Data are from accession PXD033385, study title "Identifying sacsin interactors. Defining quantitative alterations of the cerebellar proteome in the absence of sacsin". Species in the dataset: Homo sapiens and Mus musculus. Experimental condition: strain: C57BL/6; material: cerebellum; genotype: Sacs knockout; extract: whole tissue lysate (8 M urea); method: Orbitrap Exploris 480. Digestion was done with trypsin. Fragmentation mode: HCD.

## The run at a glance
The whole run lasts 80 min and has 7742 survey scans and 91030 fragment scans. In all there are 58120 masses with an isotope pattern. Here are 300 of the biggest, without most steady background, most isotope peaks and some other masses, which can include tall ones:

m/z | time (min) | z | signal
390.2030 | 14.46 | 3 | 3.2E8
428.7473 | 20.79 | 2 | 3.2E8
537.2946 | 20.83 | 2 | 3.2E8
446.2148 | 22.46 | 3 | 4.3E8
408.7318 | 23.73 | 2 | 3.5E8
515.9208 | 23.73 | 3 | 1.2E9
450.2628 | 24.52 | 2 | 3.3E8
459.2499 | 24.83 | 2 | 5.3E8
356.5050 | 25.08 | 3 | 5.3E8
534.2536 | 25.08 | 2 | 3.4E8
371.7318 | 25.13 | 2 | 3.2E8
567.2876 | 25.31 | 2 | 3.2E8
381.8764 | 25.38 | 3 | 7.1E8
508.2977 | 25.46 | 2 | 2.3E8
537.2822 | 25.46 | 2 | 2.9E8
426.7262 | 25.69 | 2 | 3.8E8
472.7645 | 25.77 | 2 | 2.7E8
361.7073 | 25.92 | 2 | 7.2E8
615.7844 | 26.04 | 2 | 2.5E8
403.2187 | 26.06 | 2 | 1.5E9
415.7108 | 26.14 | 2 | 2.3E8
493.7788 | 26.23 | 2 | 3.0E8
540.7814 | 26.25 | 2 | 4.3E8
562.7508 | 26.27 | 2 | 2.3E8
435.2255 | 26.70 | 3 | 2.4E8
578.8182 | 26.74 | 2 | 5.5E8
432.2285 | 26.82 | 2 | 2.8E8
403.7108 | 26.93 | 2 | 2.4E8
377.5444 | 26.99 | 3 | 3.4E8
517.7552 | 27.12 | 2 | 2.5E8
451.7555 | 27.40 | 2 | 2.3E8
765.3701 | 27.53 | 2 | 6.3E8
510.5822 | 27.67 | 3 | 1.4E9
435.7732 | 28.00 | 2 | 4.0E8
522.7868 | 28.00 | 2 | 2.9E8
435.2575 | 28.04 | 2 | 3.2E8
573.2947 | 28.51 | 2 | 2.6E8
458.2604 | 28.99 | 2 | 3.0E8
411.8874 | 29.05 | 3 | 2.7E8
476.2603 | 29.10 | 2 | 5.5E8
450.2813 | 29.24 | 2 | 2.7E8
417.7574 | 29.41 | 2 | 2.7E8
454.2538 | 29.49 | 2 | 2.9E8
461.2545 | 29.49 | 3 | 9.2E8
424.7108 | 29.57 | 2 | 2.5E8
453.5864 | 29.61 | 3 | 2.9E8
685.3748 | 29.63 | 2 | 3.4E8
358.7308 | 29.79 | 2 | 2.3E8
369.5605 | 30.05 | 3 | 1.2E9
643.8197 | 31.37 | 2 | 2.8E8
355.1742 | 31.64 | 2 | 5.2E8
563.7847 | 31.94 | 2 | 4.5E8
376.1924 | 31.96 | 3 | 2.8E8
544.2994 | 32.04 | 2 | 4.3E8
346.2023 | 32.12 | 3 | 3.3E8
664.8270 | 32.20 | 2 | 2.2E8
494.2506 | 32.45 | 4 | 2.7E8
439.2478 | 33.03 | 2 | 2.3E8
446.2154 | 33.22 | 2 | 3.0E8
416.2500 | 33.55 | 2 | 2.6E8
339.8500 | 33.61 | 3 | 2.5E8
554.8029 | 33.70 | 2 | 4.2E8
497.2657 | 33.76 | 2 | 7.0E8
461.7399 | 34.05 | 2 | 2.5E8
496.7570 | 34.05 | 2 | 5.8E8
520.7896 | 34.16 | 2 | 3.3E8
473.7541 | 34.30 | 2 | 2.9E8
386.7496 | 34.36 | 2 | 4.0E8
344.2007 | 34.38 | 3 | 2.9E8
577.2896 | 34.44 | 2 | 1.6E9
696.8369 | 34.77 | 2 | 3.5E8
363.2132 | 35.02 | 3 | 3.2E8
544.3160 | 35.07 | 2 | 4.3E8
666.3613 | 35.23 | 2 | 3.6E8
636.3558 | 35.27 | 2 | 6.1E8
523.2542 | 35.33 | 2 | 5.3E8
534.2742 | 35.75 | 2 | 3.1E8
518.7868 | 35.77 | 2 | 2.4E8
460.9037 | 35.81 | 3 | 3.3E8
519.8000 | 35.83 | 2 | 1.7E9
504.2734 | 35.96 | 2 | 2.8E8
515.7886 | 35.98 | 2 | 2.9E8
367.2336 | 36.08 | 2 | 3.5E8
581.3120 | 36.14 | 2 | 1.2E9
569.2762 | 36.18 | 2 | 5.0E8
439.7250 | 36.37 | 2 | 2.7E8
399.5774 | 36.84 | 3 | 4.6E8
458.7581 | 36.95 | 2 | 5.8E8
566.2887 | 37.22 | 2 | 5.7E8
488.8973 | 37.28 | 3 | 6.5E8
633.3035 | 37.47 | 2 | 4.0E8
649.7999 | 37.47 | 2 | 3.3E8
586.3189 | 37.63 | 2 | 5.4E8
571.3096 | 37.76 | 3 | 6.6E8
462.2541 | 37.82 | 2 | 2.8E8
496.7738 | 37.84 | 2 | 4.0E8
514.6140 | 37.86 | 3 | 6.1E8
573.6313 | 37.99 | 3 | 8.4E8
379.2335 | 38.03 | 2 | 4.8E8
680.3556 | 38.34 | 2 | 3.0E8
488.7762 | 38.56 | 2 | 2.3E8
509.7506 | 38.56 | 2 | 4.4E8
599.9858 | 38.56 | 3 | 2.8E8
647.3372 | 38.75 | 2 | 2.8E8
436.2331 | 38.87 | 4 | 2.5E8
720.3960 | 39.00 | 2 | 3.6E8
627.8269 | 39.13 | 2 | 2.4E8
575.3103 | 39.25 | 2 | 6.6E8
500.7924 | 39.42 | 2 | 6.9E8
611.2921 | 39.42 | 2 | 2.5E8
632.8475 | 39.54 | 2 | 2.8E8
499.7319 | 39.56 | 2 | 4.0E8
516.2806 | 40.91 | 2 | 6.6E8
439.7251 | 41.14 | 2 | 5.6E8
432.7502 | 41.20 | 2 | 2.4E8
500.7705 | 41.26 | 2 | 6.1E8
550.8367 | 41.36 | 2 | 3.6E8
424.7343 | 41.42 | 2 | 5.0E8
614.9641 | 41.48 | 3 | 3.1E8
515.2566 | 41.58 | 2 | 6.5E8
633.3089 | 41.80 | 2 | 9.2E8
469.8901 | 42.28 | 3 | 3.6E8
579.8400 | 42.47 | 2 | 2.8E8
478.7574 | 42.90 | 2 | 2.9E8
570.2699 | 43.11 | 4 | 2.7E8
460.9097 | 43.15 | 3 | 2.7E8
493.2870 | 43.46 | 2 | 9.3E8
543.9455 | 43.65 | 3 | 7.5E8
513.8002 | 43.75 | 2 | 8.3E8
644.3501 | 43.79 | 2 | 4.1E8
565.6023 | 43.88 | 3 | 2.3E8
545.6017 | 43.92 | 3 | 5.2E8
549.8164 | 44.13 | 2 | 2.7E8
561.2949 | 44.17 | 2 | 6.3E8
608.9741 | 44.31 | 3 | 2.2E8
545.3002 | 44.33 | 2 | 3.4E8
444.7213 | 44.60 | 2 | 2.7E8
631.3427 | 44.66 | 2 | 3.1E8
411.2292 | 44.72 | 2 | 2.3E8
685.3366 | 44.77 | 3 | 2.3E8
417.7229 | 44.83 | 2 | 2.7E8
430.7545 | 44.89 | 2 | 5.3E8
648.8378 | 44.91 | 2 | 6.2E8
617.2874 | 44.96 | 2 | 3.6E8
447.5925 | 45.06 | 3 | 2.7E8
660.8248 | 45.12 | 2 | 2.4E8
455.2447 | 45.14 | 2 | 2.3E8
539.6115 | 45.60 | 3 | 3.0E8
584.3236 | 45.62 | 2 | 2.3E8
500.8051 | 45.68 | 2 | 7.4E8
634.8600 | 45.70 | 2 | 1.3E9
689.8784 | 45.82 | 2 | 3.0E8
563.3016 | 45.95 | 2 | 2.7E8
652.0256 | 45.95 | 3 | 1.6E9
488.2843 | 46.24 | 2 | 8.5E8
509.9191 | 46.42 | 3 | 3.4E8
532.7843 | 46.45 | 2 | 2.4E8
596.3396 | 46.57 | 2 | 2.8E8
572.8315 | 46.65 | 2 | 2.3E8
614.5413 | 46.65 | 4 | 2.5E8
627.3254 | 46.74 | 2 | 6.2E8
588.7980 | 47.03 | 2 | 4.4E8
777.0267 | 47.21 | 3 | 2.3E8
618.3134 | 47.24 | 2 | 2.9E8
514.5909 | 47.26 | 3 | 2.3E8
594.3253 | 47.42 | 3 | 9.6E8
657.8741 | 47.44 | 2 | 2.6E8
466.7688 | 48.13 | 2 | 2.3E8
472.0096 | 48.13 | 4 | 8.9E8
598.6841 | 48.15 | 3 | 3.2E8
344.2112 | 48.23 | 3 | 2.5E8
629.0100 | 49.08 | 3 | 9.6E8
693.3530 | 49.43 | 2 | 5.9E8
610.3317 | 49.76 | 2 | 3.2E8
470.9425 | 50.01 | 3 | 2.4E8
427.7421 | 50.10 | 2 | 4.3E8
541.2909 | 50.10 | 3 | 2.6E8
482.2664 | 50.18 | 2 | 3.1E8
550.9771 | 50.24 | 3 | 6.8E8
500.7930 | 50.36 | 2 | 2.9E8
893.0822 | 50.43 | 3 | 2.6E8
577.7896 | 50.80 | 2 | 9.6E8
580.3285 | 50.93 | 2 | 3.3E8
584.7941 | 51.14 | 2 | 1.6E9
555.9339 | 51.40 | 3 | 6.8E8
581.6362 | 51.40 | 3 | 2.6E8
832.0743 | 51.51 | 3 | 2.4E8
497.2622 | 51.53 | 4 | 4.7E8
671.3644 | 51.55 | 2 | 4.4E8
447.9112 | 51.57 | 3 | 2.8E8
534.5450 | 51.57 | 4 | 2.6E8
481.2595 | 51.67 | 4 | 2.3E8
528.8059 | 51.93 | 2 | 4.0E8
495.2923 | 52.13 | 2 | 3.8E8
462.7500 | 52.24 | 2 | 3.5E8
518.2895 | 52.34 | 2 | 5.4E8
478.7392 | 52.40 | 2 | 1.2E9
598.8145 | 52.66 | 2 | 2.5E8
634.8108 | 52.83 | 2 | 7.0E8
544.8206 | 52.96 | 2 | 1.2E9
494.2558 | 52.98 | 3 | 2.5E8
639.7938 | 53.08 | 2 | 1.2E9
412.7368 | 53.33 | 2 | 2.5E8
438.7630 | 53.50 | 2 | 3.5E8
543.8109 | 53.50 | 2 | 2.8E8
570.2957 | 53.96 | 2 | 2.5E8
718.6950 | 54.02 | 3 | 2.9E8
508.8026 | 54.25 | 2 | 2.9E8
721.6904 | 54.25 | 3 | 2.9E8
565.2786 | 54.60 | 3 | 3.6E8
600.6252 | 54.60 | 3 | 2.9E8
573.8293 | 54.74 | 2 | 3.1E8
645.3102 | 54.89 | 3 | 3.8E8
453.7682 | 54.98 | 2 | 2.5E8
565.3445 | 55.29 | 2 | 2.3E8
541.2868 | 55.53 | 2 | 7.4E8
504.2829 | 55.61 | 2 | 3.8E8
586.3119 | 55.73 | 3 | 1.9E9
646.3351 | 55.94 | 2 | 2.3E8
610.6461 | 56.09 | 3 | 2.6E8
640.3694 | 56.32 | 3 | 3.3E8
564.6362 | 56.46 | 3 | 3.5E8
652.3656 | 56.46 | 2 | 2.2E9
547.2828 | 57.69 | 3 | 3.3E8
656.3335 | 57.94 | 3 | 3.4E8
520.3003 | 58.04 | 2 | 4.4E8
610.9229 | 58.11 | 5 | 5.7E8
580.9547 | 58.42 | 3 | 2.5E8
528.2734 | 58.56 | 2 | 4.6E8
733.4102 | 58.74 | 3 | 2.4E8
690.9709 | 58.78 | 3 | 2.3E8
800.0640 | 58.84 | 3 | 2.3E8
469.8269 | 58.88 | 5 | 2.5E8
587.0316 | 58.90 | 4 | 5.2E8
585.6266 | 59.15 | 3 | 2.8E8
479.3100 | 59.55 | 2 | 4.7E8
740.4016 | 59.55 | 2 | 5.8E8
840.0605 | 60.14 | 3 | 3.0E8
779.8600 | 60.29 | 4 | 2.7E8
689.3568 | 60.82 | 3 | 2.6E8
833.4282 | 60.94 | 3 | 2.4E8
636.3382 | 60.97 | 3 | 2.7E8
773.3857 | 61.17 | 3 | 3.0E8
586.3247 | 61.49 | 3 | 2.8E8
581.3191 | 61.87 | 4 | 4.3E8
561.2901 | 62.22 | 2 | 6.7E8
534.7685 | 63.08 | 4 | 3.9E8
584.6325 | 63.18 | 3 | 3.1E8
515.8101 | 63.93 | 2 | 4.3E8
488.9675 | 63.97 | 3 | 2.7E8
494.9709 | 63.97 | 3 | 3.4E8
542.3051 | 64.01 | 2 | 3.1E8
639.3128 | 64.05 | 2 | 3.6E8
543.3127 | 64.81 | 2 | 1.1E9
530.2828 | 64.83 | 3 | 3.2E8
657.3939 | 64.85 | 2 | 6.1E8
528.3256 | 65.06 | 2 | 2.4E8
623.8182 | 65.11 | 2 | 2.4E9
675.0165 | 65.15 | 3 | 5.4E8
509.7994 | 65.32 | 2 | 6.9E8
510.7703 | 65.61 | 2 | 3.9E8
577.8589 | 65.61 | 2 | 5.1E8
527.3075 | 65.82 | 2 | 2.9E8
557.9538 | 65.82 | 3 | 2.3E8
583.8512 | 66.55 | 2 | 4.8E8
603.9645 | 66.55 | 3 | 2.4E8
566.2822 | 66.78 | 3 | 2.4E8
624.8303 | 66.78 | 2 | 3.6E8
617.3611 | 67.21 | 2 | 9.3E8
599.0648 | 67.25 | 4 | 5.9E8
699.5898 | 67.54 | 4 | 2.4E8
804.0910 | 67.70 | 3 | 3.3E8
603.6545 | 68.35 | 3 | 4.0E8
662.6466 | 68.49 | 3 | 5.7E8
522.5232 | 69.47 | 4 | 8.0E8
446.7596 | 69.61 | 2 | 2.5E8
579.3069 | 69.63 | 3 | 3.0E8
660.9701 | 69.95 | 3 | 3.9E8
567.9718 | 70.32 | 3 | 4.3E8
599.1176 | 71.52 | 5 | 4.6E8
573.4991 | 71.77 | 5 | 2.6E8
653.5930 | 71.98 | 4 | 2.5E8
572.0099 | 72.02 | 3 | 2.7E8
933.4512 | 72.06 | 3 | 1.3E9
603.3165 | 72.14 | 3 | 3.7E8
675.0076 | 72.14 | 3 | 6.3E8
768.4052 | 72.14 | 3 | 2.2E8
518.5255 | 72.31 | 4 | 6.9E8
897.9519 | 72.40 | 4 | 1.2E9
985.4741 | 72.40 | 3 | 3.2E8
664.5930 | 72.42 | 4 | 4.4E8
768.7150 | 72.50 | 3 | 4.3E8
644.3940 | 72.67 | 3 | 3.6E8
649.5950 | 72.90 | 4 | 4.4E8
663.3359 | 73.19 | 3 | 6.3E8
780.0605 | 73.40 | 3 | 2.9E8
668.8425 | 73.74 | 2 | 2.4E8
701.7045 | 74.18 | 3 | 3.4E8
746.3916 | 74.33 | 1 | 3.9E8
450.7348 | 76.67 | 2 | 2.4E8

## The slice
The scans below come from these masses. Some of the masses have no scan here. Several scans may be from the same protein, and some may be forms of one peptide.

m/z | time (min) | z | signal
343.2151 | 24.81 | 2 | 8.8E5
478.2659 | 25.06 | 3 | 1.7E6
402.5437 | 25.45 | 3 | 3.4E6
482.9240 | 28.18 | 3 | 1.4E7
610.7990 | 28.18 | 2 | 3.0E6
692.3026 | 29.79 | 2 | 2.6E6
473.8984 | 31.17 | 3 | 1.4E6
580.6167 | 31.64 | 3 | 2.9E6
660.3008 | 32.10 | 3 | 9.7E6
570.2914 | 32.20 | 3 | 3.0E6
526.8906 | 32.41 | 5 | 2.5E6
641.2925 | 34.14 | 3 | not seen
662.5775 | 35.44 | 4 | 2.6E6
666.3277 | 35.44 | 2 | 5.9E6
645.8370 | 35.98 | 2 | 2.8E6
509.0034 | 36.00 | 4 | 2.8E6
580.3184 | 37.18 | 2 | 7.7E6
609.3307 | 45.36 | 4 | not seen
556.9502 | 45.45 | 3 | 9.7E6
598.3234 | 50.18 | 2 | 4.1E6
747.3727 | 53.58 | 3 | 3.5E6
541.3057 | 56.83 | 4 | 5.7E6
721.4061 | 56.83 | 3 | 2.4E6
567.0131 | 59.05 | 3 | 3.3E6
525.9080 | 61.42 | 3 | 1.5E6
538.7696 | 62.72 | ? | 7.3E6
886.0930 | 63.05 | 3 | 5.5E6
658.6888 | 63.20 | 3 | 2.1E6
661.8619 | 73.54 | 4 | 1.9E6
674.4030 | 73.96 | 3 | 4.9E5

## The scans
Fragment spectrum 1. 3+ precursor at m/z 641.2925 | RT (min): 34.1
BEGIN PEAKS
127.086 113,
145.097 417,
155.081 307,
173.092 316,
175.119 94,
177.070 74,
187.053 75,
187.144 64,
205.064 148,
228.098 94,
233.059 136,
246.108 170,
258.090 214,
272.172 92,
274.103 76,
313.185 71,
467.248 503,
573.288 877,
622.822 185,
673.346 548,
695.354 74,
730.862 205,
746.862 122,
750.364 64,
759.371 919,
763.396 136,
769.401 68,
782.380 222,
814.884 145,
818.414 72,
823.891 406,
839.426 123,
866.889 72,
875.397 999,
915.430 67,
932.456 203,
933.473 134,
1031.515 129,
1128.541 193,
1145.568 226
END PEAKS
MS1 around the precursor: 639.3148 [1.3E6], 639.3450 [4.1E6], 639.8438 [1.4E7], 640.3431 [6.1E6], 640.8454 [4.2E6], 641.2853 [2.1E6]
Assignments: {"y1": 175.119, "y2": 272.172, "y7^2": 467.248, "y9": 1145.568, "y9^2": 573.288, "y10^2": 622.822, "y11^2": 673.346, "y12^2": 730.862, "y13^2": 759.371, "y14^2": 823.891, "y15^2": 875.397, "b2": 173.092, "y6-NH3": 769.401, "y9-NH3": 1128.541, "y13-H2O^2": 750.364, "y14-H2O^2": 814.884, "y15-NH3^2": 866.889, "b2-H2O": 155.081, "b3-H2O": 258.090, "a2": 145.097, "int. TC-CO": 177.070, "int. TC-H2O": 187.053, "int. TC": 205.064, "int. CE": 233.059, "int. GDT": 274.103}
Possible peptides:
1. ATCEGDTVPDFQETRPR: near certain
Source protein: a variant or close relative of Endophilin-B2 (Sh3glb2, Q8R3V5)

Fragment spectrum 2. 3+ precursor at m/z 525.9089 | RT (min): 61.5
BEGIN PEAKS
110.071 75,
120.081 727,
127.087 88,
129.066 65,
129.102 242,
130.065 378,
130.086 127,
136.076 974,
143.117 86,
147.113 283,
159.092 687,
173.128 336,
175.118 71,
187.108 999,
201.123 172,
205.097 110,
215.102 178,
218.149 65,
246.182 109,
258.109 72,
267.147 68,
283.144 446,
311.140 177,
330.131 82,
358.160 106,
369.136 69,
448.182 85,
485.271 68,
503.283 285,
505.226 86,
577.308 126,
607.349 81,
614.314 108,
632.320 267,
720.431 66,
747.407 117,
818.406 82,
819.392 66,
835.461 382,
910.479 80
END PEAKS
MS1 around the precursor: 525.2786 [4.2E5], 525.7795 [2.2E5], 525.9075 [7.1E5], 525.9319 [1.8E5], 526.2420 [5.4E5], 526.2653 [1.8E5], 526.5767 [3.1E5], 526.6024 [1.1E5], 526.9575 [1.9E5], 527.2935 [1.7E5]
Assignments: {"y1": 147.113, "y2": 246.182, "y4": 503.283, "y5": 632.320, "y6": 818.406, "b2": 311.140, "y1-H2O": 129.102, "y1-NH3": 130.086, "y4-H2O": 485.271, "y5-H2O": 614.314, "a2": 283.144, "int. FG": 205.097, "int. EQ": 258.109, "int. FGEN": 448.182, "Imm-F": 120.081, "Imm-Y": 136.076, "Imm-W": 159.092}
Possible peptides:
1. YFFGENWEEQVK: near certain
Source protein: Heme oxygenase 2 (Hmox2, O70252)

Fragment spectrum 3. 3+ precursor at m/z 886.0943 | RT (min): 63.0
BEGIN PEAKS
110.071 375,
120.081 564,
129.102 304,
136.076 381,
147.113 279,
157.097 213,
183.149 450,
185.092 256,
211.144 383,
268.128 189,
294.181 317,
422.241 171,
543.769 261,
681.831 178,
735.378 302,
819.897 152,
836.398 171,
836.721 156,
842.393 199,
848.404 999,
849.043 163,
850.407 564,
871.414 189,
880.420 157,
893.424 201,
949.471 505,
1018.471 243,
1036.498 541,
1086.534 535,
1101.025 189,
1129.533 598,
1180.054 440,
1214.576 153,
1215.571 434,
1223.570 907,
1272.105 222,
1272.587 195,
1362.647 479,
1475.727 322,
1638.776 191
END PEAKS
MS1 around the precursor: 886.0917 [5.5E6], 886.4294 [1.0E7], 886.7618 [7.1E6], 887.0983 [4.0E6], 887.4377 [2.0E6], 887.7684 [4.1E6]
Assignments: {"y1": 147.113, "y2": 294.181, "y3": 422.241, "y6": 735.378, "y7": 850.407, "y8": 949.471, "y9": 1086.534, "y9^2": 543.769, "y10": 1215.571, "y11": 1362.647, "y11^2": 681.831, "y12": 1475.727, "y13": 1638.776, "y13^2": 819.897, "y14^2": 893.424, "y17^2": 1036.498, "y18^2": 1101.025, "y19^2": 1129.533, "y20^2": 1180.054, "y21^2": 1223.570, "y22^2": 1272.105, "y22^3": 848.404, "b2": 211.144, "b9": 871.414, "b10": 1018.471, "y1-H2O": 129.102, "y21-H2O^2": 1214.576, "a2": 183.149, "precursor-NH3^3": 880.420, "int. PS-CO": 157.097, "int. PS": 185.092, "Imm-H": 110.071, "Imm-F": 120.081, "Imm-Y": 136.076}
Possible peptides:
1. LPSTGEGTQFYLFEHVDNAQQFK: near certain
Source protein: Heme oxygenase 2 (Hmox2, O70252)

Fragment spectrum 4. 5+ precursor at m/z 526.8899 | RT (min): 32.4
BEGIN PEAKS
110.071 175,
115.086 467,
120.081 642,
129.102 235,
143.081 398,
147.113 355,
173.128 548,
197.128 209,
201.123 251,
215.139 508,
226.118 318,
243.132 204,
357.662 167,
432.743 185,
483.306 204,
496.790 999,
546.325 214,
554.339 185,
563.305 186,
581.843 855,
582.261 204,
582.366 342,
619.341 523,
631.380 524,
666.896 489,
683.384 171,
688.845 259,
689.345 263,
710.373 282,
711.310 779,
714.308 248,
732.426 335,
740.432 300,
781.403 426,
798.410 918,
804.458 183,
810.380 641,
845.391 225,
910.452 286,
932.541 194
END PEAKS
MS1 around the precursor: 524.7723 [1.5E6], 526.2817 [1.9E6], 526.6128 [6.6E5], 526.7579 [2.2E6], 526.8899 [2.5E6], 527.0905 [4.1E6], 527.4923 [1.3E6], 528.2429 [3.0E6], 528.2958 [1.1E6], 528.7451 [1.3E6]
Assignments: {"y1": 147.113, "y8^2": 496.790, "y9^2": 546.325, "y10^2": 581.843, "y11^2": 631.380, "y12^2": 666.896, "y13^2": 740.432, "y14^2": 804.458, "b4": 483.306, "b5": 554.339, "b6": 683.384, "b7": 798.410, "y1-H2O": 129.102, "int. VP": 197.128, "int. PQ": 226.118, "Imm-H": 110.071, "Imm-F": 120.081}
Possible peptides:
1. QRVVAEDPQQFAVAVPHTTRPRK: near certain
Source protein: MAGUK p55 subfamily member 3 (Mpp3, O88910)

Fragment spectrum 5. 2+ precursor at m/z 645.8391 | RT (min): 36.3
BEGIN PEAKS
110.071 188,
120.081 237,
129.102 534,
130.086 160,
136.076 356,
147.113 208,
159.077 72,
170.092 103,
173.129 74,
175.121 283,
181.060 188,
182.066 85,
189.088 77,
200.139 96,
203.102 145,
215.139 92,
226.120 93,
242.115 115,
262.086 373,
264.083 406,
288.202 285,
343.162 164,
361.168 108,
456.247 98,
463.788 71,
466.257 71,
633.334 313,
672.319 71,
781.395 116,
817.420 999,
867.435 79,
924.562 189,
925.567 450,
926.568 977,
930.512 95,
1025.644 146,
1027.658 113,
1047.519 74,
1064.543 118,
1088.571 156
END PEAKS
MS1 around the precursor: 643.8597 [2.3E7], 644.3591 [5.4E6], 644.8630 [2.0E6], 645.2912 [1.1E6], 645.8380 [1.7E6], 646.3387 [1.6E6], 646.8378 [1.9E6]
Assignments: {"y1": 147.113, "y5": 633.334, "y7": 817.420, "y8": 930.512, "y10": 1088.571, "b2": 203.102, "b4": 361.168, "y1-H2O": 129.102, "y1-NH3": 130.086, "b3-H2O": 242.115, "b4-H2O": 343.162, "b5-H2O": 456.247, "Imm-F": 120.081}
Possible peptides:
1. TTGTLPSPQNFK: very likely
Source protein: MAGUK p55 subfamily member 3 (Mpp3, O88910)

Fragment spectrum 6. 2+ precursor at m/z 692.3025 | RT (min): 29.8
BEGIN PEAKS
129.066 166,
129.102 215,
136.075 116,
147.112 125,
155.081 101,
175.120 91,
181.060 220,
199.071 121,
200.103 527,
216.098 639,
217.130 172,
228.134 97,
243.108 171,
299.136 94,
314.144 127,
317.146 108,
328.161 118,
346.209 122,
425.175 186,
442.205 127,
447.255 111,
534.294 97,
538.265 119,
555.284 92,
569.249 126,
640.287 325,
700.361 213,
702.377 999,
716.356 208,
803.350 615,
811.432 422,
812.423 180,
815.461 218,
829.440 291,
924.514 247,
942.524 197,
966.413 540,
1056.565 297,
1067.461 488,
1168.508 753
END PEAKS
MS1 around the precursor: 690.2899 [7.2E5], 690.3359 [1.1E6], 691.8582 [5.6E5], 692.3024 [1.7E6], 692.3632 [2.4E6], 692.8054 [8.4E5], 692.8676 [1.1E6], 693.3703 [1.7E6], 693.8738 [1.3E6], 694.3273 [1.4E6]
Assignments: {"y1": 175.120, "y4": 569.249, "y5": 640.287, "y6": 803.350, "y7": 966.413, "y8": 1067.461, "y9": 1168.508, "b2": 216.098, "b3": 317.146, "b2-NH3": 199.071, "b3-H2O": 299.136, "Imm-Y": 136.075}
Possible peptides:
1. SQTTYYAQCYR: near certain
Source protein: Endophilin-B2 (Sh3glb2, Q8R3V5)

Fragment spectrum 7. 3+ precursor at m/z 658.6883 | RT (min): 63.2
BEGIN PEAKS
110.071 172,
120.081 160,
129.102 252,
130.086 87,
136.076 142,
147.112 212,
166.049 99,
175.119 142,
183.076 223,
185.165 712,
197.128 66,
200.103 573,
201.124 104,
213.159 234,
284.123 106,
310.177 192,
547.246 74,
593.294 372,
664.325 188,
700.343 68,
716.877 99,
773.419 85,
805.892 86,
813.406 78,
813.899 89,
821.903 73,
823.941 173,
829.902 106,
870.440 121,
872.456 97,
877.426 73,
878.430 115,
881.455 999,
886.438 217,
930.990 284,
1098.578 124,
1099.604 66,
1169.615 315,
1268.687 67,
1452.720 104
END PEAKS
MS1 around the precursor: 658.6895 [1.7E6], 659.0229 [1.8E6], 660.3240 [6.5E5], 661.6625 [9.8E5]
Assignments: {"y1": 147.112, "y2": 310.177, "y5": 593.294, "y6": 664.325, "y13^2": 716.877, "y14^2": 773.419, "y15^2": 823.941, "y16^2": 881.455, "y17^2": 930.990, "b2": 213.159, "y1-H2O": 129.102, "y1-NH3": 130.086, "y16-H2O^2": 872.456, "a2": 185.165, "int. PGE": 284.123, "Imm-Y": 136.076}
Possible peptides:
1. IVDTIDIVRDAVAPGEYK: near certain
Source protein: Membrane-associated phosphatidylinositol transfer protein 1 (Pitpnm1, O35954)

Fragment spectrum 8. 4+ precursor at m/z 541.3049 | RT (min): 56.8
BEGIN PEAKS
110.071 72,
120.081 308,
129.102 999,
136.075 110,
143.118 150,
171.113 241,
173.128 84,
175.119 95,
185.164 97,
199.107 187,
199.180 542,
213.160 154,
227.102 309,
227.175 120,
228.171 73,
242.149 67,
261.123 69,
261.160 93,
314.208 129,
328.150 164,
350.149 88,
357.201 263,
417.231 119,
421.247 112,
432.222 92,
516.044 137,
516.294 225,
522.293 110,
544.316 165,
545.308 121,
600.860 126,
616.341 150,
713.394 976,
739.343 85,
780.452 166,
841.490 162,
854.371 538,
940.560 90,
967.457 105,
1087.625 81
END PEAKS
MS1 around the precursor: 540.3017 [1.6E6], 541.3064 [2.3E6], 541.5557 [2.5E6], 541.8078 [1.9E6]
Assignments: {"y1": 175.119, "y3": 432.222, "y4": 545.308, "y5": 616.341, "y6": 713.394, "y6^2": 357.201, "y7": 841.490, "y7^2": 421.247, "y8": 940.560, "y9": 1087.625, "y9^2": 544.316, "y10^2": 600.860, "y13^2": 780.452, "y17^4": 516.044, "b2": 199.107, "b3": 328.150, "b13^3": 516.294, "a2": 171.113, "int. VI-CO": 185.164, "int. VI": 213.160, "int. PE": 227.102, "int. VK": 228.171, "int. IQ": 242.149, "int. PY": 261.123, "int. IF": 261.160, "Imm-F": 120.081, "Imm-Y": 136.075}
Possible peptides:
1. TPEFKPYVIFVKPAIQER: near certain
Source protein: MAGUK p55 subfamily member 3 (Mpp3, O88910)

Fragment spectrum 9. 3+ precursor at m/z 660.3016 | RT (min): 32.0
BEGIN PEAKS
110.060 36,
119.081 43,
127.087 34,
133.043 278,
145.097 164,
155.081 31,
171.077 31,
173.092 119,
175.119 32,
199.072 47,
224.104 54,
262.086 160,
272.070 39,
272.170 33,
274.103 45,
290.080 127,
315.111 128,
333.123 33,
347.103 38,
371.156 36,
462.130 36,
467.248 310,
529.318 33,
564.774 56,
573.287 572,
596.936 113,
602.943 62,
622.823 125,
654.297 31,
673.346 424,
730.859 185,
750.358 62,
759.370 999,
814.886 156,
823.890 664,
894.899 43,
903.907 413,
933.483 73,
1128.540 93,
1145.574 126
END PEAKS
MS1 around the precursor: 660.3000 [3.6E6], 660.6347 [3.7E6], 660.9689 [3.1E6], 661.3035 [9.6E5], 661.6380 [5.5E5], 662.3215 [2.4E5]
Against scan 1, the neutral mass is about 57.03 Da heavier. The peaks in common include scan 1's y7^2, y9, y9^2, y10^2, y11^2, y12^2, y13^2 and y14^2. Shifted by that mass, divided by the ion's charge: scan 1's y15^2 to 903.907.
Assignments: {"y1": 175.119, "y2": 272.170, "y4": 529.318, "y7": 933.483, "y7^2": 467.248, "y9": 1145.574, "y9^2": 573.287, "y10^2": 622.823, "y11^2": 673.346, "y12^2": 730.859, "y13^2": 759.370, "y14^2": 823.890, "y15^2": 903.907, "y15^3": 602.943, "b2": 173.092, "b3": 333.123, "y9-NH3": 1128.540, "y9-NH3^2": 564.774, "y13-H2O^2": 750.358, "y14-H2O^2": 814.886, "y15-H2O^2": 894.899, "b2-H2O": 155.081, "b3-H2O": 315.111, "a2": 145.097, "precursor-H2O^3": 654.297, "int. TC(+57.02)": 262.086, "int. C(+57.02)E-H2O": 272.070, "int. GDT": 274.103, "int. C(+57.02)E": 290.080, "int. C(+57.02)EG": 347.103, "int. C(+57.02)EGD": 462.130, "Imm-C(cam)": 133.043}
Possible peptides:
1. ATC(+57.02)EGDTVPDFQETRPR: near certain
Source protein: a variant or close relative of Endophilin-B2 (Sh3glb2, Q8R3V5)

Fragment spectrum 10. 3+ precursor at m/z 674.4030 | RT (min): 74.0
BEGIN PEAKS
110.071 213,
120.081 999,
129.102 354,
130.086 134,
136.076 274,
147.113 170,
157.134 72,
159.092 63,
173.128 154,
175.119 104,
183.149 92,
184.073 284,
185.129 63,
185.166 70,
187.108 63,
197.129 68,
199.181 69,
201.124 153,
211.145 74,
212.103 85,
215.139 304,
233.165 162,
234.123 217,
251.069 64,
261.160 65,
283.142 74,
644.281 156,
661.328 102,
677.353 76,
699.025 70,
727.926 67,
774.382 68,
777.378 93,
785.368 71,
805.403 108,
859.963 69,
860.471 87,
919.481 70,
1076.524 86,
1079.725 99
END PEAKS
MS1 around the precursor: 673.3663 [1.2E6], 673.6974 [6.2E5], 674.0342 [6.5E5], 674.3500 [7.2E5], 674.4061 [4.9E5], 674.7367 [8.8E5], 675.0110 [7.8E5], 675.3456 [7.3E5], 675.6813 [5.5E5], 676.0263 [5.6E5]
Assignments: {"y1": 147.113, "y10": 1079.725, "b2": 187.108, "y1-H2O": 129.102, "y1-NH3": 130.086, "Imm-F": 120.081}
Possible peptides:
1. VSGFFLFGSPLGLVLALRK: toss-up
2. LTALQVRLEHLQEKTLK at M+1: long shot
More than one peptide fits the precursor and some of the fragments.
Source protein: Membrane-associated phosphatidylinositol transfer protein 1 (Pitpnm1, O35954), if the peptide is right

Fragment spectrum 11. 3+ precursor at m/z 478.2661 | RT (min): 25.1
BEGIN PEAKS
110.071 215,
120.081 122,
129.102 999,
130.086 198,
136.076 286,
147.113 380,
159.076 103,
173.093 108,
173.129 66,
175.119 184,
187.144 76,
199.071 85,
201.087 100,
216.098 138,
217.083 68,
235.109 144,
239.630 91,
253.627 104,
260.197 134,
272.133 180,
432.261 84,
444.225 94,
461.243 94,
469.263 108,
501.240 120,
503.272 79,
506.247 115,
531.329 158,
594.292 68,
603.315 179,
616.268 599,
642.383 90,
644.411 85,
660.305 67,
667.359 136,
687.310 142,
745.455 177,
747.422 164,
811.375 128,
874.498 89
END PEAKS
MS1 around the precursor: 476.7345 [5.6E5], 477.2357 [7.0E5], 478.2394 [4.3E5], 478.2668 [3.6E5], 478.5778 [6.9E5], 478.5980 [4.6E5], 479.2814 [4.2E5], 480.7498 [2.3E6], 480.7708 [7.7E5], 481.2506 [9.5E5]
Assignments: {"y1": 147.113, "y3": 432.261, "y4": 531.329, "y5": 644.411, "y6": 745.455, "y7": 874.498, "y8^2": 503.272, "y10^2": 603.315, "y11^2": 667.359, "y1-H2O": 129.102, "y1-NH3": 130.086}
Possible peptides:
1. VKAEMETLVREK: near certain
Source protein: Dihydropyrimidinase-related protein 5 (Dpysl5, Q9EQF6)
Probable co-eluting peptide: RDTAGDASESALLK, charge 3, m/z 478.58; its peaks: y2 260.197, b2 272.133, b5 501.240, b6 616.268, b7 687.310, y7 747.422

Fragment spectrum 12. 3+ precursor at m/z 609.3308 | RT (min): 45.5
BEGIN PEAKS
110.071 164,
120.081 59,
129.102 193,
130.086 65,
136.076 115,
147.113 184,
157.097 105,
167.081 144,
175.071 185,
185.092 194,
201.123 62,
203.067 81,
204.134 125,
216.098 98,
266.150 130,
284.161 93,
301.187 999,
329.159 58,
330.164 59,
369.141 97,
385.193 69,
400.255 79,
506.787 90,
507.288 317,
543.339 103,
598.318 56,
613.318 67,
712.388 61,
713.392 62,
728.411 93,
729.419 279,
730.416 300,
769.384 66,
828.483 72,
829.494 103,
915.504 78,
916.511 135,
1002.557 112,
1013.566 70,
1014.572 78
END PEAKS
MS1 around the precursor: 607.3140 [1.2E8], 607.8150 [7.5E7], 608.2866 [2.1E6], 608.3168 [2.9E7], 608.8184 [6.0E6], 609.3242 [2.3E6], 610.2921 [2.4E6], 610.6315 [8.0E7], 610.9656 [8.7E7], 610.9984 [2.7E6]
Assignments: {"y1": 147.113, "b7": 769.384, "b7^2": 385.193, "b11^2": 598.318, "y1-H2O": 129.102, "y1-NH3": 130.086, "Imm-H": 110.071, "Imm-Y": 136.076}
Possible peptides:
1. RASMVHSLIEAYALHK: toss-up
Source protein: Histone deacetylase 8 (Hdac8, Q8VH37), if the peptide is right

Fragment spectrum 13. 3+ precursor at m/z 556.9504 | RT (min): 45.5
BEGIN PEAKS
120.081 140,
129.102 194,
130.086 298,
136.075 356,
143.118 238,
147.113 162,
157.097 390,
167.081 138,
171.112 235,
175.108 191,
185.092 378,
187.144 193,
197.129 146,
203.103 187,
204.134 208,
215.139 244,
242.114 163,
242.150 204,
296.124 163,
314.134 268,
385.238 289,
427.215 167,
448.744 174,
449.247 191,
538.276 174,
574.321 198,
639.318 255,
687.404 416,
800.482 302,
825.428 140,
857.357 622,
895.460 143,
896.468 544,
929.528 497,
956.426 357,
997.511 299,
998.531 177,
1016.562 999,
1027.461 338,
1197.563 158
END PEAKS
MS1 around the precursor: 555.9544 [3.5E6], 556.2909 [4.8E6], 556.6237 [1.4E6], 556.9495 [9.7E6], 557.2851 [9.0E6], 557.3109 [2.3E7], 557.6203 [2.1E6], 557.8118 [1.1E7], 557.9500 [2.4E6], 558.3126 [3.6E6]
Assignments: {"y4": 538.276, "y5": 639.318, "y7": 857.357, "y8": 956.426, "y9": 1027.461, "y11": 1197.563, "b2": 203.103, "b2-H2O": 185.092, "b3-H2O": 242.114, "a2": 175.108, "int. GLA": 242.150, "int. DTP-H2O": 296.124, "int. DTP": 314.134}
Possible peptides:
1. TTGLVGLAVCDTPHER: very likely
Source protein: NADH dehydrogenase [ubiquinone] 1 alpha subcomplex subunit 5 (Ndufa5, Q9CPP6)

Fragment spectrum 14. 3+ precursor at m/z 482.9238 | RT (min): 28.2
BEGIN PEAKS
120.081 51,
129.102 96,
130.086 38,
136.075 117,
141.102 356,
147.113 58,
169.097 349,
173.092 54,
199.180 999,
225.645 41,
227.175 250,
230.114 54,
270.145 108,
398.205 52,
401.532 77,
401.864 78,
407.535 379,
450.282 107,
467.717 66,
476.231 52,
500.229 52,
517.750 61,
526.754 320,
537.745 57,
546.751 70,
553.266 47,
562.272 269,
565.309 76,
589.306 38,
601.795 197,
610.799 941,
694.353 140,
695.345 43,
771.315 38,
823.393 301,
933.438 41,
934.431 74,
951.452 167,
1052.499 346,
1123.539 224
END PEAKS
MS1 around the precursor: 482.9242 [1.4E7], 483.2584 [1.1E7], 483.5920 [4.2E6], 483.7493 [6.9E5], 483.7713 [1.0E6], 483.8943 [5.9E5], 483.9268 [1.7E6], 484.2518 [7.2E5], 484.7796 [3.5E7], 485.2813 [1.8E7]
Assignments: {"y1": 147.113, "y3": 450.282, "y3^2": 225.645, "y4": 565.309, "y5": 694.353, "y6": 823.393, "y7": 951.452, "y7^2": 476.231, "y8": 1052.499, "y8^2": 526.754, "y9": 1123.539, "y9^2": 562.272, "y10^2": 610.799, "y10^3": 407.535, "b2": 227.175, "y1-H2O": 129.102, "y1-NH3": 130.086, "y7-H2O": 933.438, "y7-NH3": 934.431, "y7-NH3^2": 467.717, "y8-H2O^2": 517.750, "y9-H2O^2": 553.266, "y10-H2O^2": 601.795, "a2": 199.180, "int. PA-CO": 141.102, "int. PA": 169.097, "int. AT": 173.092, "int. TQ": 230.114, "int. PAT": 270.145, "int. PATQ": 398.205, "Imm-F": 120.081}
Possible peptides:
1. IIPATQEEDRFK: near certain
Source protein: MAGUK p55 subfamily member 3 (Mpp3, O88910)

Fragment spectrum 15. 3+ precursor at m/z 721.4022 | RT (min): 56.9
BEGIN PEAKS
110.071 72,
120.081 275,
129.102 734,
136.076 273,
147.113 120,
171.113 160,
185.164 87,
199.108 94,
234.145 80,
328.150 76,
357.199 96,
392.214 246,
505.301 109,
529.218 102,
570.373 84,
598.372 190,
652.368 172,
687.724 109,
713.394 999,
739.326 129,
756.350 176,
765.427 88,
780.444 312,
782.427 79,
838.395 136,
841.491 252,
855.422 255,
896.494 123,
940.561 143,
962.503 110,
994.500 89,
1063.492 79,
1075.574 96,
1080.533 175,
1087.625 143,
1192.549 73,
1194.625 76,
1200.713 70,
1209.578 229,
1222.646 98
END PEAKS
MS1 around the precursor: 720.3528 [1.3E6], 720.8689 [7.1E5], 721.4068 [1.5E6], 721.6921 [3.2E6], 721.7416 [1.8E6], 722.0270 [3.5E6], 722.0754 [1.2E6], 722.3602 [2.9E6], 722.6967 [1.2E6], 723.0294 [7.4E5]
Same neutral mass as scan 8, at another charge and at about the same time. The peaks in common include that scan's b2, b3, y6, y6^2, y7, y8, y9 and y13^2.
Assignments: {"y6": 713.394, "y6^2": 357.199, "y7": 841.491, "y8": 940.561, "y9": 1087.625, "y10": 1200.713, "y13^2": 780.444, "y17^3": 687.724, "b2": 199.108, "b3": 328.150, "b8": 962.503, "b9": 1075.574, "b10": 1222.646, "b11-H2O^2": 652.368, "b13-NH3^2": 765.427, "a2": 171.113, "Imm-F": 120.081, "Imm-Y": 136.076}
Possible peptides:
1. TPEFKPYVIFVKPAIQER: very likely
Source protein: MAGUK p55 subfamily member 3 (Mpp3, O88910)

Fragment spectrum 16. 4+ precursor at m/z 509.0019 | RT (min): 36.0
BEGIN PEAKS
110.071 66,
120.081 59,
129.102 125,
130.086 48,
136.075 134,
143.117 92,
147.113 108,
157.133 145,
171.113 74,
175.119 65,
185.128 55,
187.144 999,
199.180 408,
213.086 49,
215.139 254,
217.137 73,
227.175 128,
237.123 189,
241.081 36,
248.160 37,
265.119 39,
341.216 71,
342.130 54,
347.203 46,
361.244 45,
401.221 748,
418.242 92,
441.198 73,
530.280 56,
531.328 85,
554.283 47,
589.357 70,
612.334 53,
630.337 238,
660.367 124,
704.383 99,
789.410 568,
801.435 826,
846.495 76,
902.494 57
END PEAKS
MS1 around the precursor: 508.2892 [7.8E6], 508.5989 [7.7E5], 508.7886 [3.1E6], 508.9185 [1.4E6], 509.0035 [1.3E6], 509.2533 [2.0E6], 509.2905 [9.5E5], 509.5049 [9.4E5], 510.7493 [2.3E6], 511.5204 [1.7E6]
Assignments: {"y1": 147.113, "b2": 185.128, "y1-H2O": 129.102, "y1-NH3": 130.086, "a2": 157.133, "Imm-H": 110.071}
Possible peptides:
1. ALEEEIENHATDVHQAVK: toss-up
Source protein: Microtubule-actin cross-linking factor 1, isoforms 6/7 (Macf1, Q69ZZ9), if the peptide is right
Probable co-eluting peptide: TLPDEVLTK, charge 2, m/z 508.29; its peaks: b2 215.139, y2 248.160, y3 361.244, y5 589.357, y6 704.383, y7 801.435

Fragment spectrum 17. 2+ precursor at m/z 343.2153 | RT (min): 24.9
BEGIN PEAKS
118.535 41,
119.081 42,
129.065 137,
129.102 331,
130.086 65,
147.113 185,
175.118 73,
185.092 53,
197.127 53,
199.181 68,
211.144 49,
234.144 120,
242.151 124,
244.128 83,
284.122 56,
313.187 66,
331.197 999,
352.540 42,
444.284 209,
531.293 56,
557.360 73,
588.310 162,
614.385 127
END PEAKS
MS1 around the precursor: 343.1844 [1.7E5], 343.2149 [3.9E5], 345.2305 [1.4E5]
Assignments: {"y1": 147.113, "y2": 234.144, "y3": 331.197, "y4": 444.284, "y5": 557.360, "y6": 614.385, "b2": 129.065, "b3": 242.151, "y1-H2O": 129.102, "y1-NH3": 130.086, "y3-H2O": 313.187, "int. PS": 185.092, "int. IP": 211.144}
Possible peptides:
1. AGLIPSK: near certain
Source protein: MAGUK p55 subfamily member 3 (Mpp3, O88910) (or a close relative)

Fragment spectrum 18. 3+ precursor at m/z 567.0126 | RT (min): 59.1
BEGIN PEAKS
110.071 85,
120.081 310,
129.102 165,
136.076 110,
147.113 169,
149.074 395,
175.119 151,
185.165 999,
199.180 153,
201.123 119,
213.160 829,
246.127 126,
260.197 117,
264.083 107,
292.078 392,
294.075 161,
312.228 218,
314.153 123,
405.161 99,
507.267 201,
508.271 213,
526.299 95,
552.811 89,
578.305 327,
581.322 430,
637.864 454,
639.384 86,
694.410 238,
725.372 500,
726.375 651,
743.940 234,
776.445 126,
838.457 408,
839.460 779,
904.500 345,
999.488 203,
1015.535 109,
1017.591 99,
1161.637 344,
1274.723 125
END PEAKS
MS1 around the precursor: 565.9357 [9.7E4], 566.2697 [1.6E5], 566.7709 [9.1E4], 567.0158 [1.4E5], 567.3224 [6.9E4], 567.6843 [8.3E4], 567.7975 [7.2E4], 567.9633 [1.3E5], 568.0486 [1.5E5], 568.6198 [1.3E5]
Assignments: {"y1": 147.113, "y2": 260.197, "y4": 526.299, "y5": 639.384, "y6": 776.445, "y8": 904.500, "y9": 1017.591, "y10^2": 552.811, "y11": 1161.637, "y11^2": 581.322, "y12": 1274.723, "y12^2": 637.864, "y13^2": 694.410, "y14^2": 743.940, "b2": 213.160, "b3": 312.228, "y1-H2O": 129.102, "a2": 185.165, "int. SL": 201.123, "Imm-H": 110.071}
Possible peptides:
1. LVVLIGSLGAHLHELK: near certain
Source protein: MAGUK p55 subfamily member 3 (Mpp3, O88910)

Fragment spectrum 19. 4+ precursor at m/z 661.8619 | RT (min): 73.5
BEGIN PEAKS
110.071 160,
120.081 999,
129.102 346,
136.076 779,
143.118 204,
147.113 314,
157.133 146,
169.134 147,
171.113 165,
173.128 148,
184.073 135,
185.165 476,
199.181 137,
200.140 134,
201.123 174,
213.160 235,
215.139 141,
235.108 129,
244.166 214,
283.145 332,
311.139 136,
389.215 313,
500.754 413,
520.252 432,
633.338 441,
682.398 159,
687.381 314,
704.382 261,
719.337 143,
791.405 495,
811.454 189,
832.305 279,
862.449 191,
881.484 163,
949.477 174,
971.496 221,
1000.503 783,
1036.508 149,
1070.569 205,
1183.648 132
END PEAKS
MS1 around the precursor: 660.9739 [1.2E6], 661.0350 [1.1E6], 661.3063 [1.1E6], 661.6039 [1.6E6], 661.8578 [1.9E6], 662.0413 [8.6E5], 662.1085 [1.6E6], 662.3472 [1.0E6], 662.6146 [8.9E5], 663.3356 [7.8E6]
Assignments: {"y5": 719.337, "y8": 1000.503, "y8^2": 500.754, "b2": 213.160, "b8": 971.496, "b9": 1070.569, "b10": 1183.648, "a2": 185.165, "Imm-H": 110.071, "Imm-F": 120.081}
Possible peptides:
1. VIFPRQDDVLISFLPLAHMFER at M+1: very likely
Source protein: Long-chain-fatty-acid--CoA ligase 6 (Acsl6, Q91WC3)

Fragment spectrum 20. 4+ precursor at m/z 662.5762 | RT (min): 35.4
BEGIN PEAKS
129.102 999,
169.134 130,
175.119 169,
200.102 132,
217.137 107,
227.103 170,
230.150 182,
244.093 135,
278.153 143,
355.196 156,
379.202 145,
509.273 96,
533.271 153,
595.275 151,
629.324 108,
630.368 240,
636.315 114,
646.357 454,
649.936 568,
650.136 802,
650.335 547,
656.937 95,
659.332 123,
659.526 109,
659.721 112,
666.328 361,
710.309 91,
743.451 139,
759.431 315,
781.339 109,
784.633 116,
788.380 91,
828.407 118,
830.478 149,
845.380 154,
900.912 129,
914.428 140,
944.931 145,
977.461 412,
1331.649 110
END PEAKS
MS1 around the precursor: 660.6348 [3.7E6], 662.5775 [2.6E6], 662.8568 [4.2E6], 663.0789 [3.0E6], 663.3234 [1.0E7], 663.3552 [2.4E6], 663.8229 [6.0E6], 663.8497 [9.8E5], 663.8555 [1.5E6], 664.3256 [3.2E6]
Assignments: {"y2": 278.153, "y3": 379.202, "y5": 595.275, "y6": 710.309, "y7": 781.339, "y9": 977.461, "y12": 1331.649, "y12^2": 666.328, "y15^2": 845.380, "y17^2": 944.931, "b4": 533.271, "b5": 646.357, "b6": 759.431, "b7": 830.478, "b5-NH3": 629.324, "int. PEK": 355.196}
Possible peptides:
1. KP(+15.99)YQLIAQDNEPEKPVADSETKM: likely
Source protein: Excitatory amino acid transporter 1 (Slc1a3, P56564), if the peptide is right

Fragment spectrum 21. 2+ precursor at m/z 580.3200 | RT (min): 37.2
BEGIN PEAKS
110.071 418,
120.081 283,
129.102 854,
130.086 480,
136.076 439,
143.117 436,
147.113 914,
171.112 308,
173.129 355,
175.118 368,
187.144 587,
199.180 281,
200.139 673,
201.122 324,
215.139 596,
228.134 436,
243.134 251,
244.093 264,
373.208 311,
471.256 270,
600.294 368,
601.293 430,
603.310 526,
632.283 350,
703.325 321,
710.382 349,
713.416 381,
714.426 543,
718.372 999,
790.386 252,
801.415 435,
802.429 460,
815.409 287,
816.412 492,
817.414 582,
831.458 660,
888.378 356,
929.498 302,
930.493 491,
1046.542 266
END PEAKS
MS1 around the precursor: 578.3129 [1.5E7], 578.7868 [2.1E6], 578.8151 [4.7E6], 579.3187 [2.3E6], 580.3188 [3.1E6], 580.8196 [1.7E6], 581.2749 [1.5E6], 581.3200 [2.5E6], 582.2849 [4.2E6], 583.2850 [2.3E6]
Assignments: {"y1": 175.118, "y6": 718.372, "y7": 831.458, "y9": 1046.542, "b2": 201.122, "y8-H2O^2": 471.256, "a2": 173.129}
Possible peptides:
1. LSQISEDVIR: near certain
Source protein: SLIT-ROBO Rho GTPase-activating protein 3 (Srgap3, Q812A2)

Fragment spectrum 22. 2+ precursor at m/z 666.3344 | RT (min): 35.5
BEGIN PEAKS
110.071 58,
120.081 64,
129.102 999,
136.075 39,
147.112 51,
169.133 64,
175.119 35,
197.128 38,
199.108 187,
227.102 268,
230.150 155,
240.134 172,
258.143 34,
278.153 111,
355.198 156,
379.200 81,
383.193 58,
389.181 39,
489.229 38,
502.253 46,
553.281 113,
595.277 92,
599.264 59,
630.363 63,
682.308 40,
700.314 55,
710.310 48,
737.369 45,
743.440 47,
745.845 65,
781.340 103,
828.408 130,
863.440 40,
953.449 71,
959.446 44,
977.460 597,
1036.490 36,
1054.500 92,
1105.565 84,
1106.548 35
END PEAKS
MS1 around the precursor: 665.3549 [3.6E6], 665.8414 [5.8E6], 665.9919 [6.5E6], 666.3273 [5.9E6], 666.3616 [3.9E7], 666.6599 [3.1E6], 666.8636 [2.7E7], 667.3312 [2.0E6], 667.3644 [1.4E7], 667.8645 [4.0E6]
Assignments: {"y2": 278.153, "y3": 379.200, "y5": 595.277, "y6": 710.310, "y7": 781.340, "y9": 977.460, "y9^2": 489.229, "y10": 1105.565, "y10^2": 553.281, "b2": 227.102, "b3": 355.198, "b9": 953.449, "b10": 1054.500, "y9-H2O": 959.446, "b10-H2O": 1036.490, "a2": 199.108, "int. PV-CO": 169.133, "int. PV": 197.128, "int. TK": 230.150, "int. EK-H2O": 240.134, "int. EK": 258.143, "int. PVAD": 383.193, "int. PVADSE": 599.264}
Possible peptides:
1. PEKPVADSETKM: very likely
Source protein: Excitatory amino acid transporter 1 (Slc1a3, P56564)

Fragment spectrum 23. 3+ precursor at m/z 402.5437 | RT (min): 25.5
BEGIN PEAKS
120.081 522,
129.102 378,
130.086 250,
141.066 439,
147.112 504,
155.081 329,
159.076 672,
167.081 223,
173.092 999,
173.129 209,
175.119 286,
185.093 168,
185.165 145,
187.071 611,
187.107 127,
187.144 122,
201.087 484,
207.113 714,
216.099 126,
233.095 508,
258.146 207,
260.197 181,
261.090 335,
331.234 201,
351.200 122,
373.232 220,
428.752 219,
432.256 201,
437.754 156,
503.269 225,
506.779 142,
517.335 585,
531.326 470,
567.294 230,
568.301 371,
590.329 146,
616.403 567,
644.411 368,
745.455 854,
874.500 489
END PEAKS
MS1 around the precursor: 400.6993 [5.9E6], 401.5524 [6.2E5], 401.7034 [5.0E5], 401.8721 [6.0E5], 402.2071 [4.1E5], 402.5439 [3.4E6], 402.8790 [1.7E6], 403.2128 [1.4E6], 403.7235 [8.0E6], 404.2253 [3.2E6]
Against scan 11, the neutral mass is about 227.17 Da lighter. The peaks in common include scan 11's y1, y3, y4, y5, y6, y7 and y8^2.
Assignments: {"y1": 147.112, "y3": 432.256, "y4": 531.326, "y5": 644.411, "y6": 745.455, "y6^2": 373.232, "y7": 874.500, "y7^2": 437.754, "y8^2": 503.269, "b2": 201.087, "y1-H2O": 129.102, "y1-NH3": 130.086, "y2-H2O": 258.146, "y7-H2O^2": 428.752, "a2": 173.092, "int. EM-CO": 233.095, "int. EM": 261.090}
Possible peptides:
1. AEMETLVREK: near certain
Source protein: Dihydropyrimidinase-related protein 5 (Dpysl5, Q9EQF6)

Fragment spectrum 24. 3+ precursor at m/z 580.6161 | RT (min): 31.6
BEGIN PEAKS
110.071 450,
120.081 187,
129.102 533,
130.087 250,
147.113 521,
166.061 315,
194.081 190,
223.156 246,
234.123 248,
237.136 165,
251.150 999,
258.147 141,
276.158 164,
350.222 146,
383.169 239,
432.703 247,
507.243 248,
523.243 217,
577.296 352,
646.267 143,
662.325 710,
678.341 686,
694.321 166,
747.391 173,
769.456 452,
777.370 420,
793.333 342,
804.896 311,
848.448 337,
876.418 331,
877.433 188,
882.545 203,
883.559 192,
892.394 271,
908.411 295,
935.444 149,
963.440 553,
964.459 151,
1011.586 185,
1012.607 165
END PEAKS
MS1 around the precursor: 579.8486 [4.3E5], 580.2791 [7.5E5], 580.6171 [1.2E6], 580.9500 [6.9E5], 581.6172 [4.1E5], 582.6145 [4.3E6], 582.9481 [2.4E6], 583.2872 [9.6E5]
Assignments: {"y1": 147.113, "y6": 577.296, "y7": 678.341, "y9": 848.448, "y14^2": 747.391, "y15^2": 804.896, "b5": 646.267, "b6": 793.333, "b7": 892.394, "b8": 963.440, "y1-H2O": 129.102, "y1-NH3": 130.087, "b9-NH3^2": 523.243, "a8": 935.444, "Imm-F": 120.081}
Possible peptides:
1. MDENRFVAVTSSNAAK: near certain
Source protein: Dihydropyrimidinase-related protein 5 (Dpysl5, Q9EQF6)

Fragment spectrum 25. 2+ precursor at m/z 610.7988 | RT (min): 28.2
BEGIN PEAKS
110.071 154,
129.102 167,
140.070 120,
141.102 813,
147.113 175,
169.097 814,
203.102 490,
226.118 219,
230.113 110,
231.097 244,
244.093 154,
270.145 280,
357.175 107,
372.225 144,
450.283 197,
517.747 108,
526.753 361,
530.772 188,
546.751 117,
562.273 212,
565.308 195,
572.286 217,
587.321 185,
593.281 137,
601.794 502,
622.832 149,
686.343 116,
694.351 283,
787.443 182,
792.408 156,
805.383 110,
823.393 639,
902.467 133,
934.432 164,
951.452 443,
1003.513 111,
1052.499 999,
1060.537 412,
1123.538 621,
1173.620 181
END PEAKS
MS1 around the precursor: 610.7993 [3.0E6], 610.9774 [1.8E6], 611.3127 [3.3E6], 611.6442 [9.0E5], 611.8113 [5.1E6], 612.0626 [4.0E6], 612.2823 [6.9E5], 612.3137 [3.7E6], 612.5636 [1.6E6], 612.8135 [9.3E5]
Compared with scan 14, the neutral mass is about 226.17 Da lighter. The two peak together, so the shorter may have broken off the longer in the ion source. Shared peaks include that scan's y4, y5, y6, y7, y8, y8^2, y9 and y9^2.
Assignments: {"y1": 147.113, "y3": 450.283, "y4": 565.308, "y5": 694.351, "y6": 823.393, "y7": 951.452, "y8": 1052.499, "y8^2": 526.753, "y9": 1123.538, "y9^2": 562.273, "b2": 169.097, "b3": 270.145, "y1-H2O": 129.102, "y6-H2O": 805.383, "y7-NH3": 934.432, "y8-H2O^2": 517.747, "a2": 141.102, "precursor-H2O^2": 601.794, "int. TQ": 230.113}
Possible peptides:
1. PATQEEDRFK: near certain
Source protein: MAGUK p55 subfamily member 3 (Mpp3, O88910)

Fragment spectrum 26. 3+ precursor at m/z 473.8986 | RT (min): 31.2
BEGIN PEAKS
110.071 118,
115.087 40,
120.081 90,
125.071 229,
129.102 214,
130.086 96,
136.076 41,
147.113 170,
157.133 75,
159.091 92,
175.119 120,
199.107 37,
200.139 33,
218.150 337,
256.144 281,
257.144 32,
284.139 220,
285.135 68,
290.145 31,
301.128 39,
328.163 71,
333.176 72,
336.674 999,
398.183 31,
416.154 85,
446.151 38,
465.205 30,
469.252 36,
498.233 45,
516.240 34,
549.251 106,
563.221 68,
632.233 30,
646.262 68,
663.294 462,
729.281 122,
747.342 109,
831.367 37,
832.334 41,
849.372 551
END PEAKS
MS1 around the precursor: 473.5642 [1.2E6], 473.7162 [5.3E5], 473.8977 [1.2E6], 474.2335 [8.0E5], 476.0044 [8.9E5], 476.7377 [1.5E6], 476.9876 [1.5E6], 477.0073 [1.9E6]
Assignments: {"y1": 175.119, "y2": 290.145, "y5^2": 336.674, "b4": 469.252, "b6": 747.342, "y5-NH3^2": 328.163, "a2": 157.133, "int. HYD": 416.154, "int. DPRE": 498.233, "int. FHYD": 563.221, "Imm-H": 110.071, "Imm-F": 120.081, "Imm-Y": 136.076}
Possible peptides:
1. ALFHYDPREDR at M+1: toss-up
Source protein: MAGUK p55 subfamily member 3 (Mpp3, O88910), if the peptide is right

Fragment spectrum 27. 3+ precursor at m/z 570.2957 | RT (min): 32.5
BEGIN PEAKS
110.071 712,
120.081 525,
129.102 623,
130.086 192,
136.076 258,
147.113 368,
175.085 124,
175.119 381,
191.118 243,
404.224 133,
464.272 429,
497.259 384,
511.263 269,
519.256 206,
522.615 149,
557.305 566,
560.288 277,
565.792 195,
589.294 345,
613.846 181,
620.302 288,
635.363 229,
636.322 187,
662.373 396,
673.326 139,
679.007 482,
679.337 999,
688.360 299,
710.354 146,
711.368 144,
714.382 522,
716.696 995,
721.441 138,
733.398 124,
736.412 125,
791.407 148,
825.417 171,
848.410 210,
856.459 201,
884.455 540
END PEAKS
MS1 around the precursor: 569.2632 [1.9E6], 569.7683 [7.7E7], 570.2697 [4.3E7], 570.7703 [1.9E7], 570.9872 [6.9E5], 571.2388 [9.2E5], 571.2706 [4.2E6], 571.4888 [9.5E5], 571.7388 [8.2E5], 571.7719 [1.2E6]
Assignments: {"y1": 175.119, "y5": 589.294, "y6": 688.360, "y7": 825.417, "b10": 884.455, "b11^2": 511.263, "a10": 856.459, "Imm-H": 110.071}
Possible peptides:
1. GGAADRSGLVHVGDELR: very likely
Source protein: MAGUK p55 subfamily member 3 (Mpp3, O88910)

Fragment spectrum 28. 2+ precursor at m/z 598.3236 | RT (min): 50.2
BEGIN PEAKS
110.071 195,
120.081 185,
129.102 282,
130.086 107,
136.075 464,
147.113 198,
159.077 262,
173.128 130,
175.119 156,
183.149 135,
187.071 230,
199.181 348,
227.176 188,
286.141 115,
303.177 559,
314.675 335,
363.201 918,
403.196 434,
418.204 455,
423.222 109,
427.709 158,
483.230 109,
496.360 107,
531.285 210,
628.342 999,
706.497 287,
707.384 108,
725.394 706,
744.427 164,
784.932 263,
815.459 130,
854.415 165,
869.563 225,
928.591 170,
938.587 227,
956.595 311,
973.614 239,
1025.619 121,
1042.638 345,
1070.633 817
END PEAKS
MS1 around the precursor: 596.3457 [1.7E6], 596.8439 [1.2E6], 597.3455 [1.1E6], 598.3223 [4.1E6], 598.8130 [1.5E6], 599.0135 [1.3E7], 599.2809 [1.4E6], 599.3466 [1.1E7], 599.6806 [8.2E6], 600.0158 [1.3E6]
Assignments: -
Possible peptides: none found

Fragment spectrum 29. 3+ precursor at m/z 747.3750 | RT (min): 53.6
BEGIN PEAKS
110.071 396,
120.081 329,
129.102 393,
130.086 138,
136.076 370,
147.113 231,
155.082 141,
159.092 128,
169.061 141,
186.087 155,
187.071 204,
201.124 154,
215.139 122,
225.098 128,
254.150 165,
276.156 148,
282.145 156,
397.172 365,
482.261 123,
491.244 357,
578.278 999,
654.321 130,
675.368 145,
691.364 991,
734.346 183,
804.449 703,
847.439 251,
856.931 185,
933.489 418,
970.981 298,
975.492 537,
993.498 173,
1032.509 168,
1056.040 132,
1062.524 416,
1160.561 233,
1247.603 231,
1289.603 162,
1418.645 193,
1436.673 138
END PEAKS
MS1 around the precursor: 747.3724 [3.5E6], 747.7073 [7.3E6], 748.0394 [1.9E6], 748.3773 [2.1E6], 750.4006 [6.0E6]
Assignments: {"y1": 147.113, "y2": 276.156, "y4": 491.244, "y5": 578.278, "y6": 691.364, "y7": 804.449, "y8": 933.489, "y9": 1062.524, "y11": 1247.603, "y15^2": 856.931, "y17^2": 970.981, "y19^2": 1056.040, "b2": 187.071, "b9": 993.498, "b12^2": 654.321, "b13": 1436.673, "y1-H2O": 129.102, "y1-NH3": 130.086, "b2-H2O": 169.061, "b3-H2O": 282.145, "b4-H2O": 397.172, "b7-H2O": 734.346, "b8-H2O": 847.439, "b9-H2O": 975.492, "b10-H2O": 1032.509, "b11-H2O": 1160.561, "b12-H2O": 1289.603, "b13-H2O": 1418.645, "int. QG": 186.087, "int. IS": 201.124, "int. SH": 225.098, "Imm-H": 110.071}
Possible peptides:
1. EGLDISHLQGQEELLSSQEK: near certain
Source protein: Solute carrier family 12 member 2 (Slc12a2, P55012)

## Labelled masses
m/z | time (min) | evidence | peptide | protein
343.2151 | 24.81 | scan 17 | AGLIPSK | Mpp3 (or a close relative)
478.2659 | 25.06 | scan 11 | VKAEMETLVREK | Dpysl5
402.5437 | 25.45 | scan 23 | AEMETLVREK | Dpysl5
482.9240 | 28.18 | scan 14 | IIPATQEEDRFK | Mpp3
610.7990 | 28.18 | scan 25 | PATQEEDRFK | Mpp3
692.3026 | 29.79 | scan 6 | SQTTYYAQCYR | Sh3glb2
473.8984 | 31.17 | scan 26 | ALFHYDPREDR at M+1 (only a guess) | Mpp3, if the peptide is right
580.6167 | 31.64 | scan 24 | MDENRFVAVTSSNAAK | Dpysl5
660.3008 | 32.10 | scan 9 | ATC(+57.02)EGDTVPDFQETRPR | a variant or close relative of Sh3glb2
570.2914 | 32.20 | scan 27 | GGAADRSGLVHVGDELR | Mpp3
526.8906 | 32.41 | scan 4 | QRVVAEDPQQFAVAVPHTTRPRK | Mpp3
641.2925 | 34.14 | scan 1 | ATCEGDTVPDFQETRPR | a variant or close relative of Sh3glb2
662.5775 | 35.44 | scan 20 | KP(+15.99)YQLIAQDNEPEKPVADSETKM (uncertain) | Slc1a3, if the peptide is right
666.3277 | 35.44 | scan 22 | PEKPVADSETKM | Slc1a3
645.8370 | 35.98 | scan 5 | TTGTLPSPQNFK | Mpp3
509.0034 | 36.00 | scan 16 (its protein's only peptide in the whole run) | ALEEEIENHATDVHQAVK (uncertain) | Macf1, if the peptide is right (rests on one peptide)
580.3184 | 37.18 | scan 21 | LSQISEDVIR | Srgap3
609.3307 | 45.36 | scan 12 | RASMVHSLIEAYALHK (uncertain) | Hdac8, if the peptide is right
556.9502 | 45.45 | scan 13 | TTGLVGLAVCDTPHER | Ndufa5
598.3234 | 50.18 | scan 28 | unassigned | -
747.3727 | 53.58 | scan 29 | EGLDISHLQGQEELLSSQEK | Slc12a2
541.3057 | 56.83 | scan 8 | TPEFKPYVIFVKPAIQER | Mpp3
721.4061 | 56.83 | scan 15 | TPEFKPYVIFVKPAIQER | Mpp3
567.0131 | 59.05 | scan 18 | LVVLIGSLGAHLHELK | Mpp3
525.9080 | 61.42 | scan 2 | YFFGENWEEQVK | Hmox2
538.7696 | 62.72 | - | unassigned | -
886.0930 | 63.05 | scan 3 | LPSTGEGTQFYLFEHVDNAQQFK | Hmox2
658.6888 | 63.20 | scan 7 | IVDTIDIVRDAVAPGEYK | Pitpnm1
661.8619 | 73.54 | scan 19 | VIFPRQDDVLISFLPLAHMFER at M+1 | Acsl6
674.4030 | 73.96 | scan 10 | VSGFFLFGSPLGLVLALRK (uncertain) | Pitpnm1, if the peptide is right

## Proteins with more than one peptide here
- Scans 1, 6 and 9: 2 peptides of Endophilin-B2 (Sh3glb2, Q8R3V5) or of its close relatives.
- Scans 2 and 3: 2 peptides of Heme oxygenase 2 (Hmox2, O70252). These scans cover residues 114-125 and 176-198 of its 315 residues.
- Scans 4, 5, 8, 14, 15, 17, 18, 25 and 27: 8 peptides of MAGUK p55 subfamily member 3 (Mpp3, O88910). These scans cover residues 168-184, 214-225, 283-289, 301-312, 387-425 and 493-510 of its 568 residues. 1 of the peptides could also come from a close relative. Scan 26 may belong here too.
- Scans 11, 23 and 24: 3 peptides of Dihydropyrimidinase-related protein 5 (Dpysl5, Q9EQF6). These scans cover residues 141-152 and 368-383 of its 564 residues.